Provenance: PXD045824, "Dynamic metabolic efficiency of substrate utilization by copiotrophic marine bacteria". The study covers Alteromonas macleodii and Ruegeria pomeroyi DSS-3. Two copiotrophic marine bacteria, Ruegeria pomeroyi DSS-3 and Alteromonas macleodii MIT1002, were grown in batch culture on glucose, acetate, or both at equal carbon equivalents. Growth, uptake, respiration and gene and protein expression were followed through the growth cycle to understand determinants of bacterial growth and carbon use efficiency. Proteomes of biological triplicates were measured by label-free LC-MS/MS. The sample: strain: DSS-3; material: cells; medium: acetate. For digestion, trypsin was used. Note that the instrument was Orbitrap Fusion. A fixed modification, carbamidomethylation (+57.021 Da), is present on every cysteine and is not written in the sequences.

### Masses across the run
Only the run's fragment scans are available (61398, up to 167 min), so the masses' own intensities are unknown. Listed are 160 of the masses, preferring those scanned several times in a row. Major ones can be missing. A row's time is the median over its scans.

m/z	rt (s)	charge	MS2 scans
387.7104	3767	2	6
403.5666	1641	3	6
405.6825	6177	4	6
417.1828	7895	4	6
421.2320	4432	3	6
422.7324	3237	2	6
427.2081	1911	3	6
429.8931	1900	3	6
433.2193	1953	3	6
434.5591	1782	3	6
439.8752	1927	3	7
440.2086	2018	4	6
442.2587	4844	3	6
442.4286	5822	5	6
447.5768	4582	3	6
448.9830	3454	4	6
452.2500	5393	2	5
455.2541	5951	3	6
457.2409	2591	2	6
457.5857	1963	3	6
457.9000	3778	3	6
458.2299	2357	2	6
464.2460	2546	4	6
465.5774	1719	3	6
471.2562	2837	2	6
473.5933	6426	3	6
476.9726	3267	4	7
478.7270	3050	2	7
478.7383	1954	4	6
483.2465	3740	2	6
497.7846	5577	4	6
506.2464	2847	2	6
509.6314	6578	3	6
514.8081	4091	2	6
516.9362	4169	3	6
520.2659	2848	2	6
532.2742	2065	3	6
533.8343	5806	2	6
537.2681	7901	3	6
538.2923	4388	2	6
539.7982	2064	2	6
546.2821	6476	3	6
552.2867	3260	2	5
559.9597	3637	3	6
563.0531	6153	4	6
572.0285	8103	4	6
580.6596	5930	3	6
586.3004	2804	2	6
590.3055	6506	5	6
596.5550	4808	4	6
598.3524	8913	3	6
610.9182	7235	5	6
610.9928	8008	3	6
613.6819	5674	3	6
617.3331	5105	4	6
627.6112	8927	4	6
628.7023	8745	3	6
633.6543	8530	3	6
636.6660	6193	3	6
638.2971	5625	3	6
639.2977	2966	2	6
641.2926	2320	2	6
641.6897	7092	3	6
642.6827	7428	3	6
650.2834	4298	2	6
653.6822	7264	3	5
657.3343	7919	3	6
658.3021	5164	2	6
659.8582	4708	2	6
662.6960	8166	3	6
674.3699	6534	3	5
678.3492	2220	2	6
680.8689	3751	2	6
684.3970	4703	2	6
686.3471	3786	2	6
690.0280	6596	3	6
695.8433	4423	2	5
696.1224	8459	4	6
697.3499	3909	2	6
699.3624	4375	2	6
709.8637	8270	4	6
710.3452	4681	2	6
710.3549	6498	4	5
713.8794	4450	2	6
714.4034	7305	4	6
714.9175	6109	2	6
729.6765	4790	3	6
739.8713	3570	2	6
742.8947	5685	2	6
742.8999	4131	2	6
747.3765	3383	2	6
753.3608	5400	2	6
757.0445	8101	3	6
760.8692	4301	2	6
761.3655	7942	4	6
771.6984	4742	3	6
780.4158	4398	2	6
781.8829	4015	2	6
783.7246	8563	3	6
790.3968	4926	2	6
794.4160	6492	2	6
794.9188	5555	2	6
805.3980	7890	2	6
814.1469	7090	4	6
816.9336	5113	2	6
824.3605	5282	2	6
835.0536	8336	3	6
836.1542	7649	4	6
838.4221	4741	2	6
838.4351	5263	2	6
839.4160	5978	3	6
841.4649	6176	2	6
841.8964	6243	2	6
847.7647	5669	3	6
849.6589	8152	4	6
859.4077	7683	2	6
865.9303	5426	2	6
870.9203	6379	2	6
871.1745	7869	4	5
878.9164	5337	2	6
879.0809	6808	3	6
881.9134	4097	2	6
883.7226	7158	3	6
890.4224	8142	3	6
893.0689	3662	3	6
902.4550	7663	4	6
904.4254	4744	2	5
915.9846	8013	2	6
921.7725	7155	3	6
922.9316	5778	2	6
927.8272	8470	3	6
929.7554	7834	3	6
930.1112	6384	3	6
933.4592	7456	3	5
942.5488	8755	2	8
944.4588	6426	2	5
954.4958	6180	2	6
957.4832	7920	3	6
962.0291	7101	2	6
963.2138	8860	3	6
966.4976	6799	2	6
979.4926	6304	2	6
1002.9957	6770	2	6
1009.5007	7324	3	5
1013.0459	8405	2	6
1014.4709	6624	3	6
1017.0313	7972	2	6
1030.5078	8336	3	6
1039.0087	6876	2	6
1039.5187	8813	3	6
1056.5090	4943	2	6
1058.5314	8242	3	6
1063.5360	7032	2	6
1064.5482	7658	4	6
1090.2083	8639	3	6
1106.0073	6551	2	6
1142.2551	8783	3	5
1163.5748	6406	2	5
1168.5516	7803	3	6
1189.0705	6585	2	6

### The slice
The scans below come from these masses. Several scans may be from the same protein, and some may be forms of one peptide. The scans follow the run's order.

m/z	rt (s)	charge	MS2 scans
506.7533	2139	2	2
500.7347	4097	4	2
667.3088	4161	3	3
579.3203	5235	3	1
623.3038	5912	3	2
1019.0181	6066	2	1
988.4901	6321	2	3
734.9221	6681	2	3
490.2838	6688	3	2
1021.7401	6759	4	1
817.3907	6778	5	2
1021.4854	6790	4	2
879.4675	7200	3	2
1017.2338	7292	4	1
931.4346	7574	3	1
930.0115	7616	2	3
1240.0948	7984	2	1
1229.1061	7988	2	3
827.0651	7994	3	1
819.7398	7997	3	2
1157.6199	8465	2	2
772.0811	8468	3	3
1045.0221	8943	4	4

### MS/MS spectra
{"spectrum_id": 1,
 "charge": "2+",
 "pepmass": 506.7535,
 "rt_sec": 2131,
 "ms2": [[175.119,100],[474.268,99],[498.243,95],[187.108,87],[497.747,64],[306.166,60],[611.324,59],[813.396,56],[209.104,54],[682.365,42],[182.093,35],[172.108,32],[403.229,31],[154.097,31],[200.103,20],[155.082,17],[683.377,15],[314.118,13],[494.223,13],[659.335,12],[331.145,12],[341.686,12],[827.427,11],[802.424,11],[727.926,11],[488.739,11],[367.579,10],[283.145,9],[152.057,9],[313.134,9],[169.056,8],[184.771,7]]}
Interpretation: QAMAHAIDR
ID confidence: almost certain
From: Peptide/opine/nickel uptake family ABC transporter, periplasmic substrate-binding protein (SPO0101, Q5LWP6)
Peak assignments: 172.11 = a2, 175.12 = y1, 182.09 = b2-H2O, 200.10 = b2, 209.10 = int AH, 306.17 = y5^2+, 313.13 = b3-H2O, 314.12 = b3-NH3, 331.15 = b3, 341.69 = y6^2+, 403.23 = y3, 474.27 = y4, 497.75 = precursor-H2O^2+, 498.24 = precursor-NH3^2+, 611.32 = y5, 682.37 = y6, 813.40 = y7

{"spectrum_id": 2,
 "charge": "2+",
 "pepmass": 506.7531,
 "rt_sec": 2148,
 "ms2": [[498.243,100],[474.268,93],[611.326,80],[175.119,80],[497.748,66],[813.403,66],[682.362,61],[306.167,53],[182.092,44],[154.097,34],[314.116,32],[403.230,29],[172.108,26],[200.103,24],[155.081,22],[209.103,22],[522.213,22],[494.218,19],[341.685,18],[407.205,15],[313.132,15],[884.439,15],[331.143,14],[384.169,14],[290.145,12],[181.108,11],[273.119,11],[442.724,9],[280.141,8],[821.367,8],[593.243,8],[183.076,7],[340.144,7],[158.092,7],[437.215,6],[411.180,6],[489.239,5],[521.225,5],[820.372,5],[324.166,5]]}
Same precursor as scan 1 and at about the same time. Shared peaks include scan 1's y1, y3, y4, y5, y5^2+, y6, y6^2+ and y7.
Interpretation: QAMAHAIDR
ID confidence: almost certain
From: Peptide/opine/nickel uptake family ABC transporter, periplasmic substrate-binding protein (SPO0101, Q5LWP6)
Peak assignments: 158.09 = y1-NH3, 172.11 = a2, 175.12 = y1, 181.11 = int AH-CO, 182.09 = b2-H2O, 183.08 = b2-NH3, 200.10 = b2, 209.10 = int AH, 273.12 = y2-NH3, 280.14 = int AHA, 290.15 = y2, 306.17 = y5^2+, 313.13 = b3-H2O, 314.12 = b3-NH3, 331.14 = b3, 340.14 = int MAH, 341.69 = y6^2+, 384.17 = b4-H2O, 403.23 = y3, 407.21 = y7^2+, 411.18 = b8-NH3^2+, 437.22 = int HAID, 442.72 = y8^2+, 474.27 = y4, 497.75 = precursor-H2O^2+, 498.24 = precursor-NH3^2+, 521.23 = b5-H2O, 522.21 = b5-NH3, 611.33 = y5, 682.36 = y6, 813.40 = y7, 820.37 = b8-H2O, 821.37 = b8-NH3, 884.44 = y8

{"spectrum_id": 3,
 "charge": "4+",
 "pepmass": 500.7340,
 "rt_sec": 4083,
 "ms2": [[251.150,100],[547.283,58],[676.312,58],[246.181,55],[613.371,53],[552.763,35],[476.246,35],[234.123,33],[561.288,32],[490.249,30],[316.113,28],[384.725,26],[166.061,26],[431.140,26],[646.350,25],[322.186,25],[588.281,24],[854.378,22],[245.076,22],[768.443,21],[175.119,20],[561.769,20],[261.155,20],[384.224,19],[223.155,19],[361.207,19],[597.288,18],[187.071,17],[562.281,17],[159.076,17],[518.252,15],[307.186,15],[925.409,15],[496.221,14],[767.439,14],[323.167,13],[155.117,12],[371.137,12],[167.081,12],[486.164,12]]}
Interpretation: LHAGVTFHDGSAMDAEDVK
ID confidence: almost certain
From: Peptide/opine/nickel uptake family ABC transporter, periplasmic substrate-binding protein (SPO0101, Q5LWP6)
Peak assignments: 159.08 = int SA, 187.07 = int DA, 223.16 = a2, 245.08 = int ED, 246.18 = y2, 251.15 = b2, 316.11 = int DAE, 322.19 = b3, 361.21 = y3, 431.14 = int DAED, 490.25 = y4, 518.25 = b10^2+, 552.76 = b11-H2O^2+, 561.29 = y5, 561.77 = b11^2+, 588.28 = b12-H2O^2+, 597.29 = b12^2+, 676.31 = y6

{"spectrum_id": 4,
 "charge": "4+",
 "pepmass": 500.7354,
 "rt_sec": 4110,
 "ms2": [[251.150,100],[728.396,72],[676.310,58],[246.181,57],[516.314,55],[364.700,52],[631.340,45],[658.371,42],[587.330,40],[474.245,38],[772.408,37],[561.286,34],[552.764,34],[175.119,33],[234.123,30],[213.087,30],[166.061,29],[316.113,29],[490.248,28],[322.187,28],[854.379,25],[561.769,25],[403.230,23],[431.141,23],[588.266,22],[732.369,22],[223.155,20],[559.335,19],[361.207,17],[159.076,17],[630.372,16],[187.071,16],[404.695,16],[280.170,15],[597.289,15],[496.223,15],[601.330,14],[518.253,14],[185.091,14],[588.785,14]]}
Same precursor as scan 3 and at about the same time. Shared peaks include that scan's b10^2+, b11^2+, b12^2+, y2, y3, y4, y5 and y6.
Interpretation: LHAGVTFHDGSAMDAEDVK
ID confidence: almost certain
From: Peptide/opine/nickel uptake family ABC transporter, periplasmic substrate-binding protein (SPO0101, Q5LWP6)
Peak assignments: 223.16 = a2, 246.18 = y2, 251.15 = b2, 316.11 = int DAE, 322.19 = b3, 361.21 = y3, 431.14 = int DAED, 490.25 = y4, 518.25 = b10^2+, 552.76 = b11-H2O^2+, 561.29 = y5, 561.77 = b11^2+, 597.29 = b12^2+, 676.31 = y6

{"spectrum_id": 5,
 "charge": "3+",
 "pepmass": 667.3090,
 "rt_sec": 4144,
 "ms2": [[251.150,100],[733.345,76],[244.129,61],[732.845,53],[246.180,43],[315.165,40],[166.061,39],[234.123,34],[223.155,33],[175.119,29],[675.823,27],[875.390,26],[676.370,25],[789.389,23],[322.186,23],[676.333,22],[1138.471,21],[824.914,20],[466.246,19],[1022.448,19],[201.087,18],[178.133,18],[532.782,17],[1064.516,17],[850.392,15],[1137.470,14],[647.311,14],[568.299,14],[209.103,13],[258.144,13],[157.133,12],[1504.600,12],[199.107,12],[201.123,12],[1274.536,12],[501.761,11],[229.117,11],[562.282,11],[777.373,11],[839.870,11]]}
Same neutral mass as scan 3, at another charge. The peaks in common include scan 3's b2, b3 and y2.
Interpretation: LHAGVTFHDGSAMDAEDVK
ID confidence: highly likely
From: Peptide/opine/nickel uptake family ABC transporter, periplasmic substrate-binding protein (SPO0101, Q5LWP6)
Peak assignments: 223.16 = a2, 246.18 = y2, 251.15 = b2, 258.14 = int GVT, 322.19 = b3, 839.87 = y16^2+, 875.39 = y17^2+, 1022.45 = y10, 1137.47 = y11, 1274.54 = y12

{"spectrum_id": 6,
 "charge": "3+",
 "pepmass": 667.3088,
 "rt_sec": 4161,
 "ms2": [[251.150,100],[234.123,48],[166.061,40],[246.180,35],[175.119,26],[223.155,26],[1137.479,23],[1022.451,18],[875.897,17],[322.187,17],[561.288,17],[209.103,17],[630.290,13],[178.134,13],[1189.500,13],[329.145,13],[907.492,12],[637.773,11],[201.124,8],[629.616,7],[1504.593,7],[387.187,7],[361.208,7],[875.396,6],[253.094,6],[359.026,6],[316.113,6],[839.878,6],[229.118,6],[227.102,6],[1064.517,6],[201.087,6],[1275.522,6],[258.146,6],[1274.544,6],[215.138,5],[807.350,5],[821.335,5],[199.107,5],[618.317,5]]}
The same precursor as scan 5 and at about the same time. Shared peaks include scan 5's b2, b3, y2, y10, y11, y12, y16^2+ and y17^2+.
Interpretation: LHAGVTFHDGSAMDAEDVK
ID confidence: almost certain
From: Peptide/opine/nickel uptake family ABC transporter, periplasmic substrate-binding protein (SPO0101, Q5LWP6)
Peak assignments: 201.09 = int AE, 201.12 = int VT, 209.10 = int HA, 223.16 = a2, 246.18 = y2, 251.15 = b2, 253.09 = int HD, 258.15 = int GVT, 316.11 = int DAE, 322.19 = b3, 361.21 = y3, 561.29 = y5, 629.62 = y18^3+, 637.77 = y12^2+, 807.35 = y7, 839.88 = y16^2+, 875.40 = y17^2+, 1022.45 = y10, 1137.48 = y11, 1274.54 = y12

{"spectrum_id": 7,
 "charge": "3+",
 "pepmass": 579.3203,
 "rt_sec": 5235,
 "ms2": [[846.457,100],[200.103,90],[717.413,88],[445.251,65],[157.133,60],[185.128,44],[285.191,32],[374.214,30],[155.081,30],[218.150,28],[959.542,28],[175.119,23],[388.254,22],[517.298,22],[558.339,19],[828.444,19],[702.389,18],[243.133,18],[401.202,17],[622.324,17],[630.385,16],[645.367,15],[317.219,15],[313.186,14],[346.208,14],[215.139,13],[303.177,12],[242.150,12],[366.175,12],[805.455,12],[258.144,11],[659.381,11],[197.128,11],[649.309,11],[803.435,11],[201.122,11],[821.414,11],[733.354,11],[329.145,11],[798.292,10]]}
Interpretation: AALLDHIAQTGSIAAAGR
ID confidence: almost certain
From: Molybdenum-binding transcriptional regulator, ModE family (SPO0700, Q5LVK1)
Peak assignments: 175.12 = y1, 258.14 = int GSI, 303.18 = y3, 366.18 = int LDH, 374.21 = y4, 445.25 = y5, 558.34 = y6, 645.37 = y7, 702.39 = y8, 803.44 = y9, 805.46 = b8
Probably mixed in: AGALESIEAVAK (2+), giving 200.10 = b3, 218.15 = y2, 313.19 = b4, 317.22 = y3, 388.25 = y4, 517.30 = y5, 630.39 = y6, 717.41 = y7, 846.46 = y8, 959.54 = y9

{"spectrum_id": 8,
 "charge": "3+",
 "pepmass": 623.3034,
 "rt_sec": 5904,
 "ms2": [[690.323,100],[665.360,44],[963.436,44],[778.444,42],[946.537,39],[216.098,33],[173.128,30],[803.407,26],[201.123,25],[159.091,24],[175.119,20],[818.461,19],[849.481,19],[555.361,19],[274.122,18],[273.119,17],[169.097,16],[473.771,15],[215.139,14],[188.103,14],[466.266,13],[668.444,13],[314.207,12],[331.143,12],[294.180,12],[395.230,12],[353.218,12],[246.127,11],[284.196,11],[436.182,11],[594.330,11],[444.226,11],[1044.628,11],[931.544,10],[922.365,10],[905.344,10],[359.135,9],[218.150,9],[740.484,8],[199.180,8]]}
Interpretation: NTGYWGDQPALAQATFK
ID confidence: almost certain
From: Peptide/opine/nickel uptake family ABC transporter, periplasmic substrate-binding protein (SPO0101, Q5LWP6)
Peak assignments: 159.09 = imm. W, 169.10 = int PA, 188.10 = a2, 216.10 = b2, 273.12 = b3, 294.18 = y2, 353.22 = int PALA, 359.14 = int WGD, 395.23 = y3, 436.18 = b4, 466.27 = y4, 473.77 = y9^2+, 665.36 = y6, 778.44 = y7, 849.48 = y8, 905.34 = b8-NH3, 922.37 = b8, 946.54 = y9
Probably mixed in: GLICLPMTADR (2+), giving 175.12 = y1, 284.20 = b3, 444.23 = b4, 690.32 = y6, 803.41 = y7, 963.44 = y8

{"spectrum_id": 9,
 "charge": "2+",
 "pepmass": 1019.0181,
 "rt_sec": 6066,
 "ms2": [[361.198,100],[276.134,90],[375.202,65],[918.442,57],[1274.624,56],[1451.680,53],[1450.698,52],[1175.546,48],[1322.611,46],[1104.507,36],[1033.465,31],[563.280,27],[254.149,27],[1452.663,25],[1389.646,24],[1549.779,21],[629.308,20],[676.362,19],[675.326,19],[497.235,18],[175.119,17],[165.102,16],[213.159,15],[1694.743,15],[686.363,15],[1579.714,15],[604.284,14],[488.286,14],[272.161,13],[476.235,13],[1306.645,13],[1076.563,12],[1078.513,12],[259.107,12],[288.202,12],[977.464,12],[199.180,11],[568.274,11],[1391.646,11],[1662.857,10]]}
Interpretation: FQVLVGSTEGETILSTNNK
ID confidence: highly likely
From: Peptide/opine/nickel uptake family ABC transporter, periplasmic substrate-binding protein (SPO0101, Q5LWP6)
Peak assignments: 259.11 = b2-NH3, 276.13 = b2, 375.20 = b3, 488.29 = b4, 563.28 = y5, 676.36 = y6, 1076.56 = y10, 1306.65 = y12, 1450.70 = y14, 1549.78 = y15, 1662.86 = b16

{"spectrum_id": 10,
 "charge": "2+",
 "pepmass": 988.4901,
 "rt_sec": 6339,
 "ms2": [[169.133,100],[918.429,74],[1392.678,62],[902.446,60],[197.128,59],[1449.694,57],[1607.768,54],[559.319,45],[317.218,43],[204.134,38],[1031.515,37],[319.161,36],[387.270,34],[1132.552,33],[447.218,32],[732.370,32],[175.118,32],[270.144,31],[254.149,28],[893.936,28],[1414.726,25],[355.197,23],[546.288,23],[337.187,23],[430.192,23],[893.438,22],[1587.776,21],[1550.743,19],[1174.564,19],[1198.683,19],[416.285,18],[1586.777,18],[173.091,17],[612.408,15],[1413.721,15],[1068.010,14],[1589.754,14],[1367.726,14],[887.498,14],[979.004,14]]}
Interpretation: TAPVGTGPYTLGEWVQGDK
ID confidence: almost certain
From: Peptide/opine/nickel uptake family ABC transporter, periplasmic substrate-binding protein (SPO0101, Q5LWP6)
Peak assignments: 169.13 = int PV-CO, 173.09 = b2, 197.13 = int PV, 254.15 = int PVG, 270.14 = b3, 319.16 = y3, 355.20 = int PVGT, 430.19 = y4-NH3, 447.22 = y4, 546.29 = y5, 732.37 = y6, 893.44 = y17-H2O^2+, 893.94 = y17-NH3^2+, 902.45 = y17^2+, 918.43 = y8, 1031.52 = y9, 1132.55 = y10, 1392.68 = y12, 1449.69 = y13, 1550.74 = y14, 1589.75 = y15-H2O, 1607.77 = y15

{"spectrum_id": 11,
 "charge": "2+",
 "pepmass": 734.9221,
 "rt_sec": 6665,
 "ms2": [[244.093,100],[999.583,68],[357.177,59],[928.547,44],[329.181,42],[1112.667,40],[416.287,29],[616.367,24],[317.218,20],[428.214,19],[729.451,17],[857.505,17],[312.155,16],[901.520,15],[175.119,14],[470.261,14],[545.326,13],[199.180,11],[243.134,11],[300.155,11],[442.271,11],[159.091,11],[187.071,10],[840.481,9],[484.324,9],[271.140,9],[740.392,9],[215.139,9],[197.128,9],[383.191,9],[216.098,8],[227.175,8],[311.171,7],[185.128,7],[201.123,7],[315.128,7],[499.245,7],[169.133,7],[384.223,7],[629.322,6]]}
Interpretation: GGEIIAAQLAEVGIK
ID confidence: almost certain
From: Peptide/opine/nickel uptake family ABC transporter, periplasmic substrate-binding protein (SPO0101, Q5LWP6)
Peak assignments: 185.13 = int IA, 187.07 = int GE, 199.18 = int II-CO, 215.14 = int EI-CO, 216.10 = a3, 227.18 = int II, 243.13 = int EI, 244.09 = b3, 271.14 = int AAQ, 300.16 = int GEI, 317.22 = y3, 329.18 = a4, 357.18 = b4, 384.22 = int IAAQ, 416.29 = y4, 470.26 = b5, 545.33 = y5, 616.37 = y6, 729.45 = y7, 740.39 = b8, 840.48 = y8-NH3, 857.51 = y8, 928.55 = y9, 999.58 = y10, 1112.67 = y11

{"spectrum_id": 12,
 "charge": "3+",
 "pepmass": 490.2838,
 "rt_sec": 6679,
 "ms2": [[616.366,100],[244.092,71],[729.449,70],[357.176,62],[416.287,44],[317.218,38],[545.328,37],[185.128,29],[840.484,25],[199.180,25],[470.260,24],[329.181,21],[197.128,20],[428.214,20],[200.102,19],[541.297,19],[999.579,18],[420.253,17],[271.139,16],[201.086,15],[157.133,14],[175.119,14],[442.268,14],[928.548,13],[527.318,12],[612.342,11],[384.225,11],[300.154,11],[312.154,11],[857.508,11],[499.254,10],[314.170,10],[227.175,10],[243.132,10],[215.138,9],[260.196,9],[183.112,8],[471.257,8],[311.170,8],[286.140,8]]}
The same neutral mass as scan 11, at another charge and at about the same time. Shared peaks include that scan's y3, y4, y5, y6, y7, y8, y9 and y10.
Interpretation: GGEIIAAQLAEVGIK
ID confidence: almost certain
From: Peptide/opine/nickel uptake family ABC transporter, periplasmic substrate-binding protein (SPO0101, Q5LWP6)
Peak assignments: 157.13 = int IA-CO, 185.13 = int IA, 199.18 = int II-CO, 200.10 = int AQ, 201.09 = int AE, 215.14 = int EI-CO, 227.18 = int II, 243.13 = int EI, 244.09 = b3, 260.20 = y2, 271.14 = int AAQ, 286.14 = int EVG, 300.15 = int GEI, 314.17 = int LAE, 317.22 = y3, 329.18 = a4, 357.18 = b4, 384.23 = int IAAQ, 416.29 = y4, 420.25 = y8-H2O^2+, 442.27 = a5, 470.26 = b5, 527.32 = y5-H2O, 541.30 = b6, 545.33 = y5, 616.37 = y6, 729.45 = y7, 840.48 = y8-NH3, 857.51 = y8, 928.55 = y9, 999.58 = y10

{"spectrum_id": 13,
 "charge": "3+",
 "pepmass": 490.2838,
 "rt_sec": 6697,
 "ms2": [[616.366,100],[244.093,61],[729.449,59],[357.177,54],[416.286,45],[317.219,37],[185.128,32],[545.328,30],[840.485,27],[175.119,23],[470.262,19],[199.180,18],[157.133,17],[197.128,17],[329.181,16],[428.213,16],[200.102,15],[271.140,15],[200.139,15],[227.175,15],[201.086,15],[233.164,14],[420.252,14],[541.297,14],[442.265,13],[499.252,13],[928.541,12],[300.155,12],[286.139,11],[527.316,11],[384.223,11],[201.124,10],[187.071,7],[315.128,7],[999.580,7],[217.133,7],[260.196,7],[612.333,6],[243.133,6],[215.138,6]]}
Same precursor as scan 12 and at about the same time. Shared peaks include scan 12's y2, y3, y4, y5, y6, y7, y9 and y10.
Interpretation: GGEIIAAQLAEVGIK
ID confidence: almost certain
From: Peptide/opine/nickel uptake family ABC transporter, periplasmic substrate-binding protein (SPO0101, Q5LWP6)
Peak assignments: 157.13 = int IA-CO, 185.13 = int IA, 187.07 = int GE, 199.18 = int II-CO, 200.10 = int AQ, 201.09 = int AE, 215.14 = int EI-CO, 227.18 = int II, 243.13 = int EI, 244.09 = b3, 260.20 = y2, 271.14 = int AAQ, 286.14 = int EVG, 300.16 = int GEI, 317.22 = y3, 329.18 = a4, 357.18 = b4, 384.22 = int IAAQ, 416.29 = y4, 420.25 = y8-H2O^2+, 442.27 = a5, 470.26 = b5, 527.32 = y5-H2O, 541.30 = b6, 545.33 = y5, 612.33 = b7, 616.37 = y6, 729.45 = y7, 840.49 = y8-NH3, 928.54 = y9, 999.58 = y10

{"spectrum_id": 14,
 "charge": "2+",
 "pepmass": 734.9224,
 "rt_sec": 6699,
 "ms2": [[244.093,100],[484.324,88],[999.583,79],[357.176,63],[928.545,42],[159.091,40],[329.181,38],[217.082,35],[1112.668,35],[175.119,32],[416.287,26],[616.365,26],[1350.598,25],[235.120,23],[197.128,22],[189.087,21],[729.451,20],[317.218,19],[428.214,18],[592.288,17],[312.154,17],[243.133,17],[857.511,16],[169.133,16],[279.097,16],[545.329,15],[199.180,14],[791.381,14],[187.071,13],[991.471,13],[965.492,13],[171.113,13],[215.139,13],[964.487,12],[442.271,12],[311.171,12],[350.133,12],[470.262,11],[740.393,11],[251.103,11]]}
Same precursor as scan 11. The peaks in common include scan 11's y4, y5, y6, y7, y8, y9, y10 and y11.
Interpretation: GGEIIAAQLAEVGIK
ID confidence: almost certain
From: Peptide/opine/nickel uptake family ABC transporter, periplasmic substrate-binding protein (SPO0101, Q5LWP6)
Peak assignments: 171.11 = int GI, 187.07 = int GE, 215.14 = int EI-CO, 243.13 = int EI, 244.09 = b3, 317.22 = y3, 329.18 = a4, 357.18 = b4, 416.29 = y4, 470.26 = b5, 545.33 = y5, 616.37 = y6, 729.45 = y7, 740.39 = b8, 857.51 = y8, 928.55 = y9, 999.58 = y10, 1112.67 = y11

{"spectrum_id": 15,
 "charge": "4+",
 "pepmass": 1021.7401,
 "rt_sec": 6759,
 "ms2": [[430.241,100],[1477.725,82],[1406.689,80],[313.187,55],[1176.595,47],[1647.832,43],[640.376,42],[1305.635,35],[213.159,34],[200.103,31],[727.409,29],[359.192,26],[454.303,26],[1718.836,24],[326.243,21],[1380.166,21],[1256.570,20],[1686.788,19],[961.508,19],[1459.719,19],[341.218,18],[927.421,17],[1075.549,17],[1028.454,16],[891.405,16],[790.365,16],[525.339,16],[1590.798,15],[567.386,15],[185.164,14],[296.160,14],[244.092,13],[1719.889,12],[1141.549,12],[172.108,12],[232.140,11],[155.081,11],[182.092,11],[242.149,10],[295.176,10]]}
Interpretation: QAIIDGAMFGYGTPIGTHFAPHNPAYVDLTGTSAHDPDK at M+1
ID confidence: about even
Other candidates: QAIIDGAMFGYGTPIGTHFAPHN[Deamidated]PAYVDLTGTSAHDPDK - less likely
A deamidated peptide is hard to tell from a heavier isotope of the unmodified one.
From: Peptide/opine/nickel uptake family ABC transporter, periplasmic substrate-binding protein (SPO0101, Q5LWP6), if the peptide is right
Peak assignments (top candidate): 172.11 = a2, 182.09 = b2-H2O, 200.10 = b2, 244.09 = int DGA, 295.18 = b3-H2O, 296.16 = b3-NH3, 313.19 = b3, 359.19 = y3, 927.42 = y9, 1028.45 = y10, 1141.55 = y11, 1256.57 = y12, 1686.79 = y16

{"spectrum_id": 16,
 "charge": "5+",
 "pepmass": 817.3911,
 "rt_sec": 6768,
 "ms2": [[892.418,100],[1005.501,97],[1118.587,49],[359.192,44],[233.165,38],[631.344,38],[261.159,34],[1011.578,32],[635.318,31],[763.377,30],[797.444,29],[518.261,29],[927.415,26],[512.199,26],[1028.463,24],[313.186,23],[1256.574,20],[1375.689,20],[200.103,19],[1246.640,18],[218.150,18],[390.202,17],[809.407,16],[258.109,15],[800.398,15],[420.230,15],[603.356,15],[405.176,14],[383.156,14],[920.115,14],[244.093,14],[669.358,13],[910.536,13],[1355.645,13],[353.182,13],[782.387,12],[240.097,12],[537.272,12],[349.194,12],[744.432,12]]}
Interpretation: QAIIDGAMFGYGTPIGTHFAPHNPAYVDLTGTSAHDPDK
ID confidence: highly likely
From: Peptide/opine/nickel uptake family ABC transporter, periplasmic substrate-binding protein (SPO0101, Q5LWP6)
Peak assignments: 200.10 = b2, 244.09 = int DGA, 313.19 = b3, 359.19 = y3, 669.36 = b7, 782.39 = b8-H2O, 800.40 = b8, 892.42 = y17-NH3^2+, 920.12 = y26^3+, 927.42 = y9, 1028.46 = y10, 1256.57 = y12, 1355.65 = y13

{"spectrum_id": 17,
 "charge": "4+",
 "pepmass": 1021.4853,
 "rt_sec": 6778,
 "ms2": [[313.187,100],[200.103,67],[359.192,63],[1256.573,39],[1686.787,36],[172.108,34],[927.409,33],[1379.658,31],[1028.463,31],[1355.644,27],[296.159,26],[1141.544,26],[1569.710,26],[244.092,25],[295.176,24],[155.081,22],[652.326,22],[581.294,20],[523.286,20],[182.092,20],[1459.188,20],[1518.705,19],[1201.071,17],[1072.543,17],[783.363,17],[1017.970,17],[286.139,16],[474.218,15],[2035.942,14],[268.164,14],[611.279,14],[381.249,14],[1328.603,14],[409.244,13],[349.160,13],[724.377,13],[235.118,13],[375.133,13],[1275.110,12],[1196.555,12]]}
Same neutral mass as scan 16, in a different charge state and at about the same time. Shared peaks include that scan's b2, b3, y3, y9, y10, y12 and y13.
Interpretation: QAIIDGAMFGYGTPIGTHFAPHNPAYVDLTGTSAHDPDK
ID confidence: highly likely
From: Peptide/opine/nickel uptake family ABC transporter, periplasmic substrate-binding protein (SPO0101, Q5LWP6)
Peak assignments: 172.11 = a2, 182.09 = b2-H2O, 200.10 = b2, 235.12 = int PH, 244.09 = int DGA, 268.16 = int PIG, 286.14 = int IDG, 295.18 = b3-H2O, 296.16 = b3-NH3, 313.19 = b3, 349.16 = int PHN, 359.19 = y3, 375.13 = int DGAM, 409.24 = b4-NH3, 474.22 = y4, 523.29 = b5-H2O, 581.29 = b6-NH3, 611.28 = y5, 652.33 = b7-NH3, 783.36 = b8-NH3, 927.41 = y9, 1017.97 = y19^2+, 1028.46 = y10, 1141.54 = y11, 1256.57 = y12, 1355.64 = y13, 1379.66 = y26^2+, 1518.71 = y14, 1686.79 = y16

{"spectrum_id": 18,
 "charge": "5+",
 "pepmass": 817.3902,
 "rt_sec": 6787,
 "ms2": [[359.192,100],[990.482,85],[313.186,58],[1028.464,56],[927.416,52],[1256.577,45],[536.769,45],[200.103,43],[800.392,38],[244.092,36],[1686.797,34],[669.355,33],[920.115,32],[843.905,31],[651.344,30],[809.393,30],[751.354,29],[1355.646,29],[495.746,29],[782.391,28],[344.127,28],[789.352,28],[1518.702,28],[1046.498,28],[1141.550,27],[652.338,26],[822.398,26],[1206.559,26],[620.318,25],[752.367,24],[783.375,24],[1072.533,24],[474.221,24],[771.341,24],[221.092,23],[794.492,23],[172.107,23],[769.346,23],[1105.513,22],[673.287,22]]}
Same neutral mass as scan 17, at another charge and at about the same time. The peaks in common include scan 17's y4, y9, y10, y11, y12, y13, y14 and y16.
Interpretation: QAIIDGAMFGYGTPIGTHFAPHNPAYVDLTGTSAHDPDK
ID confidence: highly likely
From: Peptide/opine/nickel uptake family ABC transporter, periplasmic substrate-binding protein (SPO0101, Q5LWP6)
Peak assignments: 172.11 = a2, 200.10 = b2, 221.09 = int GY, 244.09 = int DGA, 313.19 = b3, 359.19 = y3, 474.22 = y4, 651.34 = b7-H2O, 652.34 = b7-NH3, 669.36 = b7, 751.35 = y14-NH3^2+, 769.35 = y7, 782.39 = b8-H2O, 783.38 = b8-NH3, 800.39 = b8, 843.91 = y16^2+, 920.12 = y26^3+, 927.42 = y9, 1028.46 = y10, 1141.55 = y11, 1206.56 = b12-H2O, 1256.58 = y12, 1355.65 = y13, 1518.70 = y14, 1686.80 = y16

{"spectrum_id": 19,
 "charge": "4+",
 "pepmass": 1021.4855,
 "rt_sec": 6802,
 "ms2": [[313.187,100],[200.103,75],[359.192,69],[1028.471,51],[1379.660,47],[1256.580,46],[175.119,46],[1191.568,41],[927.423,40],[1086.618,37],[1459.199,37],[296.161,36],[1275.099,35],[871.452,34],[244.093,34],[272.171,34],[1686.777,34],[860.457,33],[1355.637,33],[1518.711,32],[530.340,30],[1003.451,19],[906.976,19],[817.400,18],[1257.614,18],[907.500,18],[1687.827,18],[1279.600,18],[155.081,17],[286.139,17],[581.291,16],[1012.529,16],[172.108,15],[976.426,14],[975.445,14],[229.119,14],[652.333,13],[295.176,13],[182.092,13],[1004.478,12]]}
Same precursor as scan 17 and at about the same time. The peaks in common include scan 17's y3, y9, y10, y12, y13, y14, y16 and y26^2+.
Interpretation: QAIIDGAMFGYGTPIGTHFAPHNPAYVDLTGTSAHDPDK
ID confidence: highly likely
From: Peptide/opine/nickel uptake family ABC transporter, periplasmic substrate-binding protein (SPO0101, Q5LWP6)
Peak assignments: 172.11 = a2, 182.09 = b2-H2O, 200.10 = b2, 229.12 = int ID, 244.09 = int DGA, 286.14 = int IDG, 295.18 = b3-H2O, 296.16 = b3-NH3, 313.19 = b3, 359.19 = y3, 581.29 = b6-NH3, 652.33 = b7-NH3, 927.42 = y9, 1004.48 = b10, 1028.47 = y10, 1256.58 = y12, 1257.61 = y36^3+, 1355.64 = y13, 1379.66 = y26^2+, 1518.71 = y14, 1686.78 = y16

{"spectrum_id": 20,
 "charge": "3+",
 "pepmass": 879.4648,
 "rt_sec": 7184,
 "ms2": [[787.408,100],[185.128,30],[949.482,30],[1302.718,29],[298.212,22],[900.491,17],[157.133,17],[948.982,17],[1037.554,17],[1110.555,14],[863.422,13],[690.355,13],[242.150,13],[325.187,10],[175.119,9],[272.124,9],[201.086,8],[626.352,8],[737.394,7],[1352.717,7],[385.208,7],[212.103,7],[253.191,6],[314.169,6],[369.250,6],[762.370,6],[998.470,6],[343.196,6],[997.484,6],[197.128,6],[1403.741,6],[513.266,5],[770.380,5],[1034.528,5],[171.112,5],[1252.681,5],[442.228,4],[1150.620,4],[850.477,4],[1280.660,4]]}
Interpretation: ALLAEAGLPDGFETTLHLPPPSYAR
ID confidence: almost certain
From: Peptide/opine/nickel uptake family ABC transporter, periplasmic substrate-binding protein (SPO0101, Q5LWP6) (or a close relative)
Peak assignments: 157.13 = a2, 171.11 = int GL, 175.12 = y1, 185.13 = b2, 201.09 = int AE, 242.15 = int AGL, 272.12 = int AEA, 298.21 = b3, 314.17 = int LAE, 369.25 = b4, 385.21 = y7-H2O^2+, 626.35 = b7, 690.36 = y6, 770.38 = y7-NH3, 787.41 = y7, 900.49 = y8, 949.48 = y17^2+, 1034.53 = y19^2+, 1037.55 = y9, 1352.72 = y12

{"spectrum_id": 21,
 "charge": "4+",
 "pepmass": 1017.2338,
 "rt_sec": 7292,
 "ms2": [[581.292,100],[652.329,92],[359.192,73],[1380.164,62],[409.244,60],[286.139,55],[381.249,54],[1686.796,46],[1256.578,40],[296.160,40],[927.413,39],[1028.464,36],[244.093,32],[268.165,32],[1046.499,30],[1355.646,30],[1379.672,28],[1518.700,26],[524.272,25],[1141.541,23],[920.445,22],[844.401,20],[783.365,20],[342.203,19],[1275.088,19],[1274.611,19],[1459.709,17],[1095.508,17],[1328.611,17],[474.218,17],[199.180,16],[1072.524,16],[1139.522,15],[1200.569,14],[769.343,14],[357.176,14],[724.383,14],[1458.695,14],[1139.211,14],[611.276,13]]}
Against scan 17, the neutral mass is about 17.01 Da lighter. Recurring here: that scan's y5, y9, y10, y11, y12, y13, y16 and y26^2+.
Interpretation: [Gln->pyro-Glu]-QAIIDGAMFGYGTPIGTHFAPHNPAYVDLTGTSAHDPDK
ID confidence: almost certain
From: Peptide/opine/nickel uptake family ABC transporter, periplasmic substrate-binding protein (SPO0101, Q5LWP6)
Peak assignments: 244.09 = int DGA, 268.17 = a3, 286.14 = int IDG, 296.16 = b3, 342.20 = int IID, 357.18 = int IDGA, 359.19 = y3, 381.25 = a4, 409.24 = b4, 474.22 = y4, 524.27 = b5, 581.29 = b6, 611.28 = y5, 652.33 = b7, 769.34 = y7, 783.37 = b8, 927.41 = y9, 1028.46 = y10, 1141.54 = y11, 1256.58 = y12, 1274.61 = b25^2+, 1355.65 = y13, 1379.67 = y26^2+, 1380.16 = y26^2+ M+1, 1458.70 = y28^2+, 1686.80 = y16

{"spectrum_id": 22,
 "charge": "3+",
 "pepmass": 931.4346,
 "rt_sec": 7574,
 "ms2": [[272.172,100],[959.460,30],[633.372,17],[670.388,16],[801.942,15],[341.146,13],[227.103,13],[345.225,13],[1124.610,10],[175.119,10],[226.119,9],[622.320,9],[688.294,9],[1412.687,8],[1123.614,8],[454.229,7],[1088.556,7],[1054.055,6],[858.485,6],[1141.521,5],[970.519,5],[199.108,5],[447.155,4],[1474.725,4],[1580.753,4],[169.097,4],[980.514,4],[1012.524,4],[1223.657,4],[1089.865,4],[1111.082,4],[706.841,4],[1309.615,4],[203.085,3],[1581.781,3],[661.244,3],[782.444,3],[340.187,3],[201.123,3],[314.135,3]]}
Interpretation: MAEDVDVFTGFPAPENLPQFEADPR
ID confidence: highly likely
From: Peptide/opine/nickel uptake family ABC transporter, periplasmic substrate-binding protein (SPO0101, Q5LWP6)
Peak assignments: 169.10 = int PA, 175.12 = y1, 199.11 = int PE-CO, 203.09 = b2, 226.12 = int PQ, 227.10 = int PE, 272.17 = y2, 341.15 = int PEN, 447.16 = b4, 454.23 = int PENL, 622.32 = int PAPENL, 661.24 = b6, 688.29 = int PQFEAD, 706.84 = y12^2+, 959.46 = y8, 1412.69 = y12

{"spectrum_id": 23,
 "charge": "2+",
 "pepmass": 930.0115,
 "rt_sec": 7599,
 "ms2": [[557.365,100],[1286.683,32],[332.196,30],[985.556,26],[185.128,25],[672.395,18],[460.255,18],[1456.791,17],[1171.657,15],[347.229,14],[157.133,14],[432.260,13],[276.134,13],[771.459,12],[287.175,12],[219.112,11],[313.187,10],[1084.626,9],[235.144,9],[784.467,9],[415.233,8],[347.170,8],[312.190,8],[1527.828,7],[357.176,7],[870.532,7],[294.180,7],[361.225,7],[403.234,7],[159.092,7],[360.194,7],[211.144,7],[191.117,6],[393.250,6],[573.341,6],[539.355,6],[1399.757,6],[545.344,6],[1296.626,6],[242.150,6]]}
Interpretation: ALFAGIDSVDVVDPLTVK
ID confidence: almost certain
From: Peptide/opine/nickel uptake family ABC transporter, periplasmic substrate-binding protein (SPO0101, Q5LWP6)
Peak assignments: 157.13 = a2, 185.13 = b2, 191.12 = int FA-CO, 211.14 = int PL, 219.11 = int FA, 242.15 = int AGI, 276.13 = int FAG, 294.18 = int PLT-H2O, 312.19 = int PLT, 332.20 = b3, 347.23 = y3, 357.18 = int AGID, 403.23 = b4, 432.26 = a5, 460.26 = b5, 539.36 = y5-H2O, 545.34 = a6, 557.37 = y5, 573.34 = b6, 672.40 = y6, 771.46 = y7, 870.53 = y8, 985.56 = y9, 1084.63 = y10, 1171.66 = y11, 1286.68 = y12, 1399.76 = y13, 1456.79 = y14, 1527.83 = y15

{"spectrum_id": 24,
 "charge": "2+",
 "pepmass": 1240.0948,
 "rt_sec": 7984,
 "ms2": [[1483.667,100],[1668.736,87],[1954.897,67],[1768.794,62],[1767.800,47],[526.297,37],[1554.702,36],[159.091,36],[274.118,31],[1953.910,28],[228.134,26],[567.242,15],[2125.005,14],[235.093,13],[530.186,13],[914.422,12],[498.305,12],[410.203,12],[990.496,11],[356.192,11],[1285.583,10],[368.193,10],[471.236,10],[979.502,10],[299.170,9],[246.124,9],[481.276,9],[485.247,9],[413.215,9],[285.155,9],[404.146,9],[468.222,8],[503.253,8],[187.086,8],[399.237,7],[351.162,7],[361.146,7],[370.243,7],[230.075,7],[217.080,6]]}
Interpretation: AGVQGLWVNAPTAANDLSAISWSE and a sodium ion in place of a proton (+21.982 Da), position not fixed by the fragments
ID confidence: about even
From: Peptide/opine/nickel uptake family ABC transporter, periplasmic substrate-binding protein (SPO0101, Q5LWP6), if the peptide is right
Peak assignments: 159.09 = imm. W, 228.13 = b3, 230.08 = int ND, 246.12 = int SW-CO, 274.12 = int SW, 285.16 = int GVQ, 299.17 = int QGL, 356.19 = b4, 399.24 = int LWV, 413.22 = b5, 471.24 = int WVNA, 485.25 = int QGLW, 498.31 = a6, 526.30 = b6, 530.19 = y4, 914.42 = y8, 979.50 = b10-NH3, 1483.67 = y14, 1554.70 = y15, 1668.74 = y16, 1767.80 = y17, 1768.79 = y17 M+1, 1953.91 = y18

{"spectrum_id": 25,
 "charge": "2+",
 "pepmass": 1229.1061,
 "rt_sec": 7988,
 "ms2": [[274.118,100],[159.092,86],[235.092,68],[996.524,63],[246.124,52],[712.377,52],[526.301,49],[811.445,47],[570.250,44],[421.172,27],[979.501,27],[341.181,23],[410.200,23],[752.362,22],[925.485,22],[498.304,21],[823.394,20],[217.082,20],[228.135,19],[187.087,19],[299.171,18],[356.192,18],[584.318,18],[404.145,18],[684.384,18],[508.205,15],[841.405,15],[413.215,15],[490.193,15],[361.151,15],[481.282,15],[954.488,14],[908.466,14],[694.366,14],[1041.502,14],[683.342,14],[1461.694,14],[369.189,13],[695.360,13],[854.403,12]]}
Interpretation: AGVQGLWVNAPTAANDLSAISWSE
ID confidence: highly likely
From: Peptide/opine/nickel uptake family ABC transporter, periplasmic substrate-binding protein (SPO0101, Q5LWP6)
Peak assignments: 159.09 = imm. W, 217.08 = y2-H2O, 228.14 = b3, 235.09 = y2, 246.12 = int SW-CO, 274.12 = int SW, 299.17 = int QGL, 341.18 = int APTA, 356.19 = b4, 361.15 = int SWS, 413.22 = b5, 421.17 = y3, 490.19 = y4-H2O, 498.30 = a6, 508.21 = y4, 526.30 = b6, 570.25 = int PTAAND, 684.38 = a7, 694.37 = b7-H2O, 695.36 = b7-NH3, 712.38 = b7, 811.45 = b8, 908.47 = b9-NH3, 925.49 = b9, 979.50 = b10-NH3, 996.52 = b10, 1461.69 = y14

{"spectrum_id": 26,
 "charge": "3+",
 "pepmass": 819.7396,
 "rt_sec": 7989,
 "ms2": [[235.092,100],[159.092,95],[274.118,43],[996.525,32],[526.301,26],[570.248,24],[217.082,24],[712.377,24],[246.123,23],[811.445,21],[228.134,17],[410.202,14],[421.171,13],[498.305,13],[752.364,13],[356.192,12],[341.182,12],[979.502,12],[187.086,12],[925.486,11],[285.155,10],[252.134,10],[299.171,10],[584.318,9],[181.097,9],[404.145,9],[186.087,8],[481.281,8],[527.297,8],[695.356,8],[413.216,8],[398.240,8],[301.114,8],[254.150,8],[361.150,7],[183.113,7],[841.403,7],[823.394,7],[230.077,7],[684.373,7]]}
Same neutral mass as scan 25, in a different charge state and at about the same time. Shared peaks include scan 25's b5, b6, b7, b8, b9, b10, y2 and y3.
Interpretation: AGVQGLWVNAPTAANDLSAISWSE
ID confidence: highly likely
From: Peptide/opine/nickel uptake family ABC transporter, periplasmic substrate-binding protein (SPO0101, Q5LWP6)
Peak assignments: 159.09 = imm. W, 186.09 = int QG, 217.08 = y2-H2O, 228.13 = b3, 230.08 = int ND, 235.09 = y2, 246.12 = int SW-CO, 274.12 = int SW, 285.16 = int GVQ, 299.17 = int QGL, 301.11 = int AND, 341.18 = int APTA, 356.19 = b4, 361.15 = int SWS, 398.24 = int VQGL, 413.22 = b5, 421.17 = y3, 498.31 = a6, 526.30 = b6, 570.25 = int PTAAND, 695.36 = b7-NH3, 712.38 = b7, 811.45 = b8, 925.49 = b9, 979.50 = b10-NH3, 996.53 = b10

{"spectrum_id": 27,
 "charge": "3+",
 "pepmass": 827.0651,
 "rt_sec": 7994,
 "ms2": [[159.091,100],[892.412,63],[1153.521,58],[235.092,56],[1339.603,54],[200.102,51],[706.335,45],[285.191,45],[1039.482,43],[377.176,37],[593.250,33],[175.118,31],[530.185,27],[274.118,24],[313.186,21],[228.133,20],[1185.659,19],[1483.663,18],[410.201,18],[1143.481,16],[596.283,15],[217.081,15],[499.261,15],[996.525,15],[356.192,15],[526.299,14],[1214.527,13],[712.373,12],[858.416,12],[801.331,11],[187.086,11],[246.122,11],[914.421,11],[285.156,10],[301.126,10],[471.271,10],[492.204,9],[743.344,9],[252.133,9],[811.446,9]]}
Interpretation: AGVQGLWVNAPTAANDLSAISWSE, carrying a sodium ion in place of a proton (+21.982 Da) at an undetermined site
ID confidence: about even
From: Peptide/opine/nickel uptake family ABC transporter, periplasmic substrate-binding protein (SPO0101, Q5LWP6), if the peptide is right
Peak assignments: 159.09 = imm. W, 228.13 = b3, 285.16 = int GVQ, 356.19 = b4, 526.30 = b6, 530.19 = y4, 712.37 = b7, 801.33 = y7, 811.45 = b8, 914.42 = y8, 996.53 = b10, 1143.48 = y10, 1214.53 = y11, 1483.66 = y14

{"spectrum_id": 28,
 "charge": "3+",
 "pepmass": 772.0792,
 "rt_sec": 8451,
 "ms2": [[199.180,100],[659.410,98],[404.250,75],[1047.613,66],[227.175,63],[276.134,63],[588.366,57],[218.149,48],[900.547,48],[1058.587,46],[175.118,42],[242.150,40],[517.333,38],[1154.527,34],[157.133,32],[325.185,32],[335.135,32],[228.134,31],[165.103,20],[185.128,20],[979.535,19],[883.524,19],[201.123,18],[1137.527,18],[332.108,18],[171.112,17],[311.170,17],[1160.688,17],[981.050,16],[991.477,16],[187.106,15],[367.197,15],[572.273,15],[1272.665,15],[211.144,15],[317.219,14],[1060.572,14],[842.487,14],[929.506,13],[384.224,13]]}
Interpretation: IISEDYVNGYLFQLAALSVAK
ID confidence: almost certain
From: Peptide/opine/nickel uptake family ABC transporter, periplasmic substrate-binding protein (SPO0101, Q5LWP6)
Peak assignments: 157.13 = int LA-CO, 171.11 = int VA, 185.13 = int LA, 187.11 = int SV, 199.18 = a2, 201.12 = y2-NH3, 218.15 = y2, 227.18 = b2, 242.15 = int QL, 276.13 = int FQ, 317.22 = y3, 332.11 = int SED, 335.14 = int NGY, 384.22 = int QLAA, 404.25 = y4, 517.33 = y5, 588.37 = y6, 659.41 = y7, 883.52 = y9-NH3, 900.55 = y9, 991.48 = b9, 1047.61 = y10, 1137.53 = b10-NH3, 1154.53 = b10, 1160.69 = y11

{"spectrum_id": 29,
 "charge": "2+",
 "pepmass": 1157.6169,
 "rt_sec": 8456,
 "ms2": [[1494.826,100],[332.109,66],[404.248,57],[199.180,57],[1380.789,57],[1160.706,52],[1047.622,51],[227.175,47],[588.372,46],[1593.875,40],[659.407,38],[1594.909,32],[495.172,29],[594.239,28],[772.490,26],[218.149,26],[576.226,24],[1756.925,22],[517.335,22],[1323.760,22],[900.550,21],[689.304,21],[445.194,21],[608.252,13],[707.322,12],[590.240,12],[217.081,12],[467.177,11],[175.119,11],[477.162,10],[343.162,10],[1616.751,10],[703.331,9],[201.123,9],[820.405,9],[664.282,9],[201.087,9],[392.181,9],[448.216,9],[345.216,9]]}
The same neutral mass as scan 28, in a different charge state and at about the same time. Shared peaks include that scan's y2, y4, y5, y6, y7, y9, y10 and y11.
Interpretation: IISEDYVNGYLFQLAALSVAK
ID confidence: almost certain
From: Peptide/opine/nickel uptake family ABC transporter, periplasmic substrate-binding protein (SPO0101, Q5LWP6)
Peak assignments: 199.18 = a2, 201.12 = y2-NH3, 217.08 = int SE, 218.15 = y2, 227.18 = b2, 332.11 = int SED, 404.25 = y4, 445.19 = int ISED, 448.22 = int NGYL, 495.17 = int SEDY, 517.34 = y5, 588.37 = y6, 659.41 = y7, 703.33 = b6-H2O, 772.49 = y8, 820.41 = b7, 900.55 = y9, 1047.62 = y10, 1160.71 = y11, 1323.76 = y12, 1380.79 = y13, 1494.83 = y14, 1593.88 = y15

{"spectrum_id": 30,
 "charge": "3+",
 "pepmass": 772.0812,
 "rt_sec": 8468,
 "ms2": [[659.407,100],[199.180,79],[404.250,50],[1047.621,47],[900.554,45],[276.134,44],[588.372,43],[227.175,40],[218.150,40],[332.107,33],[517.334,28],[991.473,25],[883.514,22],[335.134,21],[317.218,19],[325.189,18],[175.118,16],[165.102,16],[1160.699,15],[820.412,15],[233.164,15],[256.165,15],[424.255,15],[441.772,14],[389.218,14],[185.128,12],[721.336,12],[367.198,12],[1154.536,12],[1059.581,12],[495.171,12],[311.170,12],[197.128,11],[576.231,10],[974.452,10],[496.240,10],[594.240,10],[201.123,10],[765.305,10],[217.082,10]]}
The same neutral mass as scan 29, in a different charge state and at about the same time. Recurring here: scan 29's y2, y4, y5, y6, y7, y9, y10 and y11.
Interpretation: IISEDYVNGYLFQLAALSVAK
ID confidence: almost certain
From: Peptide/opine/nickel uptake family ABC transporter, periplasmic substrate-binding protein (SPO0101, Q5LWP6)
Peak assignments: 185.13 = int LA, 199.18 = a2, 201.12 = y2-NH3, 217.08 = int SE, 218.15 = y2, 227.18 = b2, 256.17 = int LAA, 276.13 = int FQ, 317.22 = y3, 332.11 = int SED, 335.13 = int NGY, 389.22 = int LFQ, 404.25 = y4, 441.77 = y9-H2O^2+, 495.17 = int SEDY, 517.33 = y5, 588.37 = y6, 659.41 = y7, 721.34 = b6, 820.41 = b7, 900.55 = y9, 974.45 = b9-NH3, 991.47 = b9, 1047.62 = y10, 1154.54 = b10, 1160.70 = y11

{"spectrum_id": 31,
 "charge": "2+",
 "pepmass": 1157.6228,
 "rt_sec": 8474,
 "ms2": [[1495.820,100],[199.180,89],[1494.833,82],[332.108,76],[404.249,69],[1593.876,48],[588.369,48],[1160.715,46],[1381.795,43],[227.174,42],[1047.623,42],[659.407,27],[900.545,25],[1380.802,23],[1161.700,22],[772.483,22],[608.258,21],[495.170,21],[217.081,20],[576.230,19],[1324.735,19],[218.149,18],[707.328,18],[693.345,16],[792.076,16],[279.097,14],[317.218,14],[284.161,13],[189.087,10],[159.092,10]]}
The same neutral mass as scan 30, in a different charge state and at about the same time. The peaks in common include that scan's y2, y3, y4, y6, y7, y9, y10 and y11.
Interpretation: IISEDYVNGYLFQLAALSVAK
ID confidence: almost certain
From: Peptide/opine/nickel uptake family ABC transporter, periplasmic substrate-binding protein (SPO0101, Q5LWP6)
Peak assignments: 189.09 = int SE-CO, 199.18 = a2, 217.08 = int SE, 218.15 = y2, 227.17 = b2, 279.10 = int DY, 317.22 = y3, 332.11 = int SED, 404.25 = y4, 495.17 = int SEDY, 588.37 = y6, 659.41 = y7, 772.48 = y8, 900.55 = y9, 1047.62 = y10, 1160.72 = y11, 1380.80 = y13, 1494.83 = y14, 1593.88 = y15

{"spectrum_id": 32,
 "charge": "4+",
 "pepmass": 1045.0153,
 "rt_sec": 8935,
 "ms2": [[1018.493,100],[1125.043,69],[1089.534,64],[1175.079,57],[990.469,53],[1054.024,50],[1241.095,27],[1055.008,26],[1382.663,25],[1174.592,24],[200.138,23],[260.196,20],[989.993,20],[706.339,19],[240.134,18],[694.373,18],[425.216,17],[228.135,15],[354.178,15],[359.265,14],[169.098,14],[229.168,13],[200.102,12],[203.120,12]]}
Interpretation: no peptide assigned

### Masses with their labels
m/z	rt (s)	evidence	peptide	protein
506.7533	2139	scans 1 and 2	QAMAHAIDR	Peptide/opine/nickel uptake family ABC transporter, periplasmic substrate-binding protein (Q5LWP6)
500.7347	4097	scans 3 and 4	LHAGVTFHDGSAMDAEDVK	Peptide/opine/nickel uptake family ABC transporter, periplasmic substrate-binding protein (Q5LWP6)
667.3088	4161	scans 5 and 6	LHAGVTFHDGSAMDAEDVK	Peptide/opine/nickel uptake family ABC transporter, periplasmic substrate-binding protein (Q5LWP6)
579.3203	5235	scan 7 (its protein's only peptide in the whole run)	AALLDHIAQTGSIAAAGR	Molybdenum-binding transcriptional regulator, ModE family (Q5LVK1) (rests on one peptide)
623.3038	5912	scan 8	NTGYWGDQPALAQATFK	Peptide/opine/nickel uptake family ABC transporter, periplasmic substrate-binding protein (Q5LWP6)
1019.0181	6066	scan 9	FQVLVGSTEGETILSTNNK	Peptide/opine/nickel uptake family ABC transporter, periplasmic substrate-binding protein (Q5LWP6)
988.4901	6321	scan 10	TAPVGTGPYTLGEWVQGDK	Peptide/opine/nickel uptake family ABC transporter, periplasmic substrate-binding protein (Q5LWP6)
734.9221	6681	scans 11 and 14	GGEIIAAQLAEVGIK	Peptide/opine/nickel uptake family ABC transporter, periplasmic substrate-binding protein (Q5LWP6)
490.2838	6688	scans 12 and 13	GGEIIAAQLAEVGIK	Peptide/opine/nickel uptake family ABC transporter, periplasmic substrate-binding protein (Q5LWP6)
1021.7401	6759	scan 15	QAIIDGAMFGYGTPIGTHFAPHNPAYVDLTGTSAHDPDK at M+1 (uncertain)	Peptide/opine/nickel uptake family ABC transporter, periplasmic substrate-binding protein (Q5LWP6), if the peptide is right
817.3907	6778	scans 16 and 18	QAIIDGAMFGYGTPIGTHFAPHNPAYVDLTGTSAHDPDK	Peptide/opine/nickel uptake family ABC transporter, periplasmic substrate-binding protein (Q5LWP6)
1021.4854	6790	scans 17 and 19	QAIIDGAMFGYGTPIGTHFAPHNPAYVDLTGTSAHDPDK	Peptide/opine/nickel uptake family ABC transporter, periplasmic substrate-binding protein (Q5LWP6)
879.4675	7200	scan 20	ALLAEAGLPDGFETTLHLPPPSYAR	Peptide/opine/nickel uptake family ABC transporter, periplasmic substrate-binding protein (Q5LWP6) (or a close relative)
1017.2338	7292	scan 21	[Gln->pyro-Glu]-QAIIDGAMFGYGTPIGTHFAPHNPAYVDLTGTSAHDPDK	Peptide/opine/nickel uptake family ABC transporter, periplasmic substrate-binding protein (Q5LWP6)
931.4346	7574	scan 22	MAEDVDVFTGFPAPENLPQFEADPR	Peptide/opine/nickel uptake family ABC transporter, periplasmic substrate-binding protein (Q5LWP6)
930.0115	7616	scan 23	ALFAGIDSVDVVDPLTVK	Peptide/opine/nickel uptake family ABC transporter, periplasmic substrate-binding protein (Q5LWP6)
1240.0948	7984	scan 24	AGVQGLWVNAPTAANDLSAISWSE and a sodium ion in place of a proton (+21.982 Da), position not fixed by the fragments (only a guess)	Peptide/opine/nickel uptake family ABC transporter, periplasmic substrate-binding protein (Q5LWP6), if the peptide is right
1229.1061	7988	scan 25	AGVQGLWVNAPTAANDLSAISWSE	Peptide/opine/nickel uptake family ABC transporter, periplasmic substrate-binding protein (Q5LWP6)
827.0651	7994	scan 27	AGVQGLWVNAPTAANDLSAISWSE, carrying a sodium ion in place of a proton (+21.982 Da) at an undetermined site (only a guess)	Peptide/opine/nickel uptake family ABC transporter, periplasmic substrate-binding protein (Q5LWP6), if the peptide is right
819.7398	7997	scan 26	AGVQGLWVNAPTAANDLSAISWSE	Peptide/opine/nickel uptake family ABC transporter, periplasmic substrate-binding protein (Q5LWP6)
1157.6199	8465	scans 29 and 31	IISEDYVNGYLFQLAALSVAK	Peptide/opine/nickel uptake family ABC transporter, periplasmic substrate-binding protein (Q5LWP6)
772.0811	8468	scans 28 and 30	IISEDYVNGYLFQLAALSVAK	Peptide/opine/nickel uptake family ABC transporter, periplasmic substrate-binding protein (Q5LWP6)
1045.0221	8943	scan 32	unlabelled	-

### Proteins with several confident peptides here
- Scans 1, 2, 3, 4, 5, 6, 8, 9, 10, 11, 12, 13, 14, 16, 17, 18, 19, 20, 21, 22, 23, 25, 26, 28, 29, 30 and 31: 12 peptides of Peptide/opine/nickel uptake family ABC transporter, periplasmic substrate-binding protein (SPO0101, Q5LWP6). These scans cover residues 93-111, 128-145, 177-195, 201-217, 230-273, 284-331, 334-358, 360-374 and 451-495 of its 495 residues. 1 of the peptides could also come from a close relative. Scans 15, 24 and 27 may belong here too.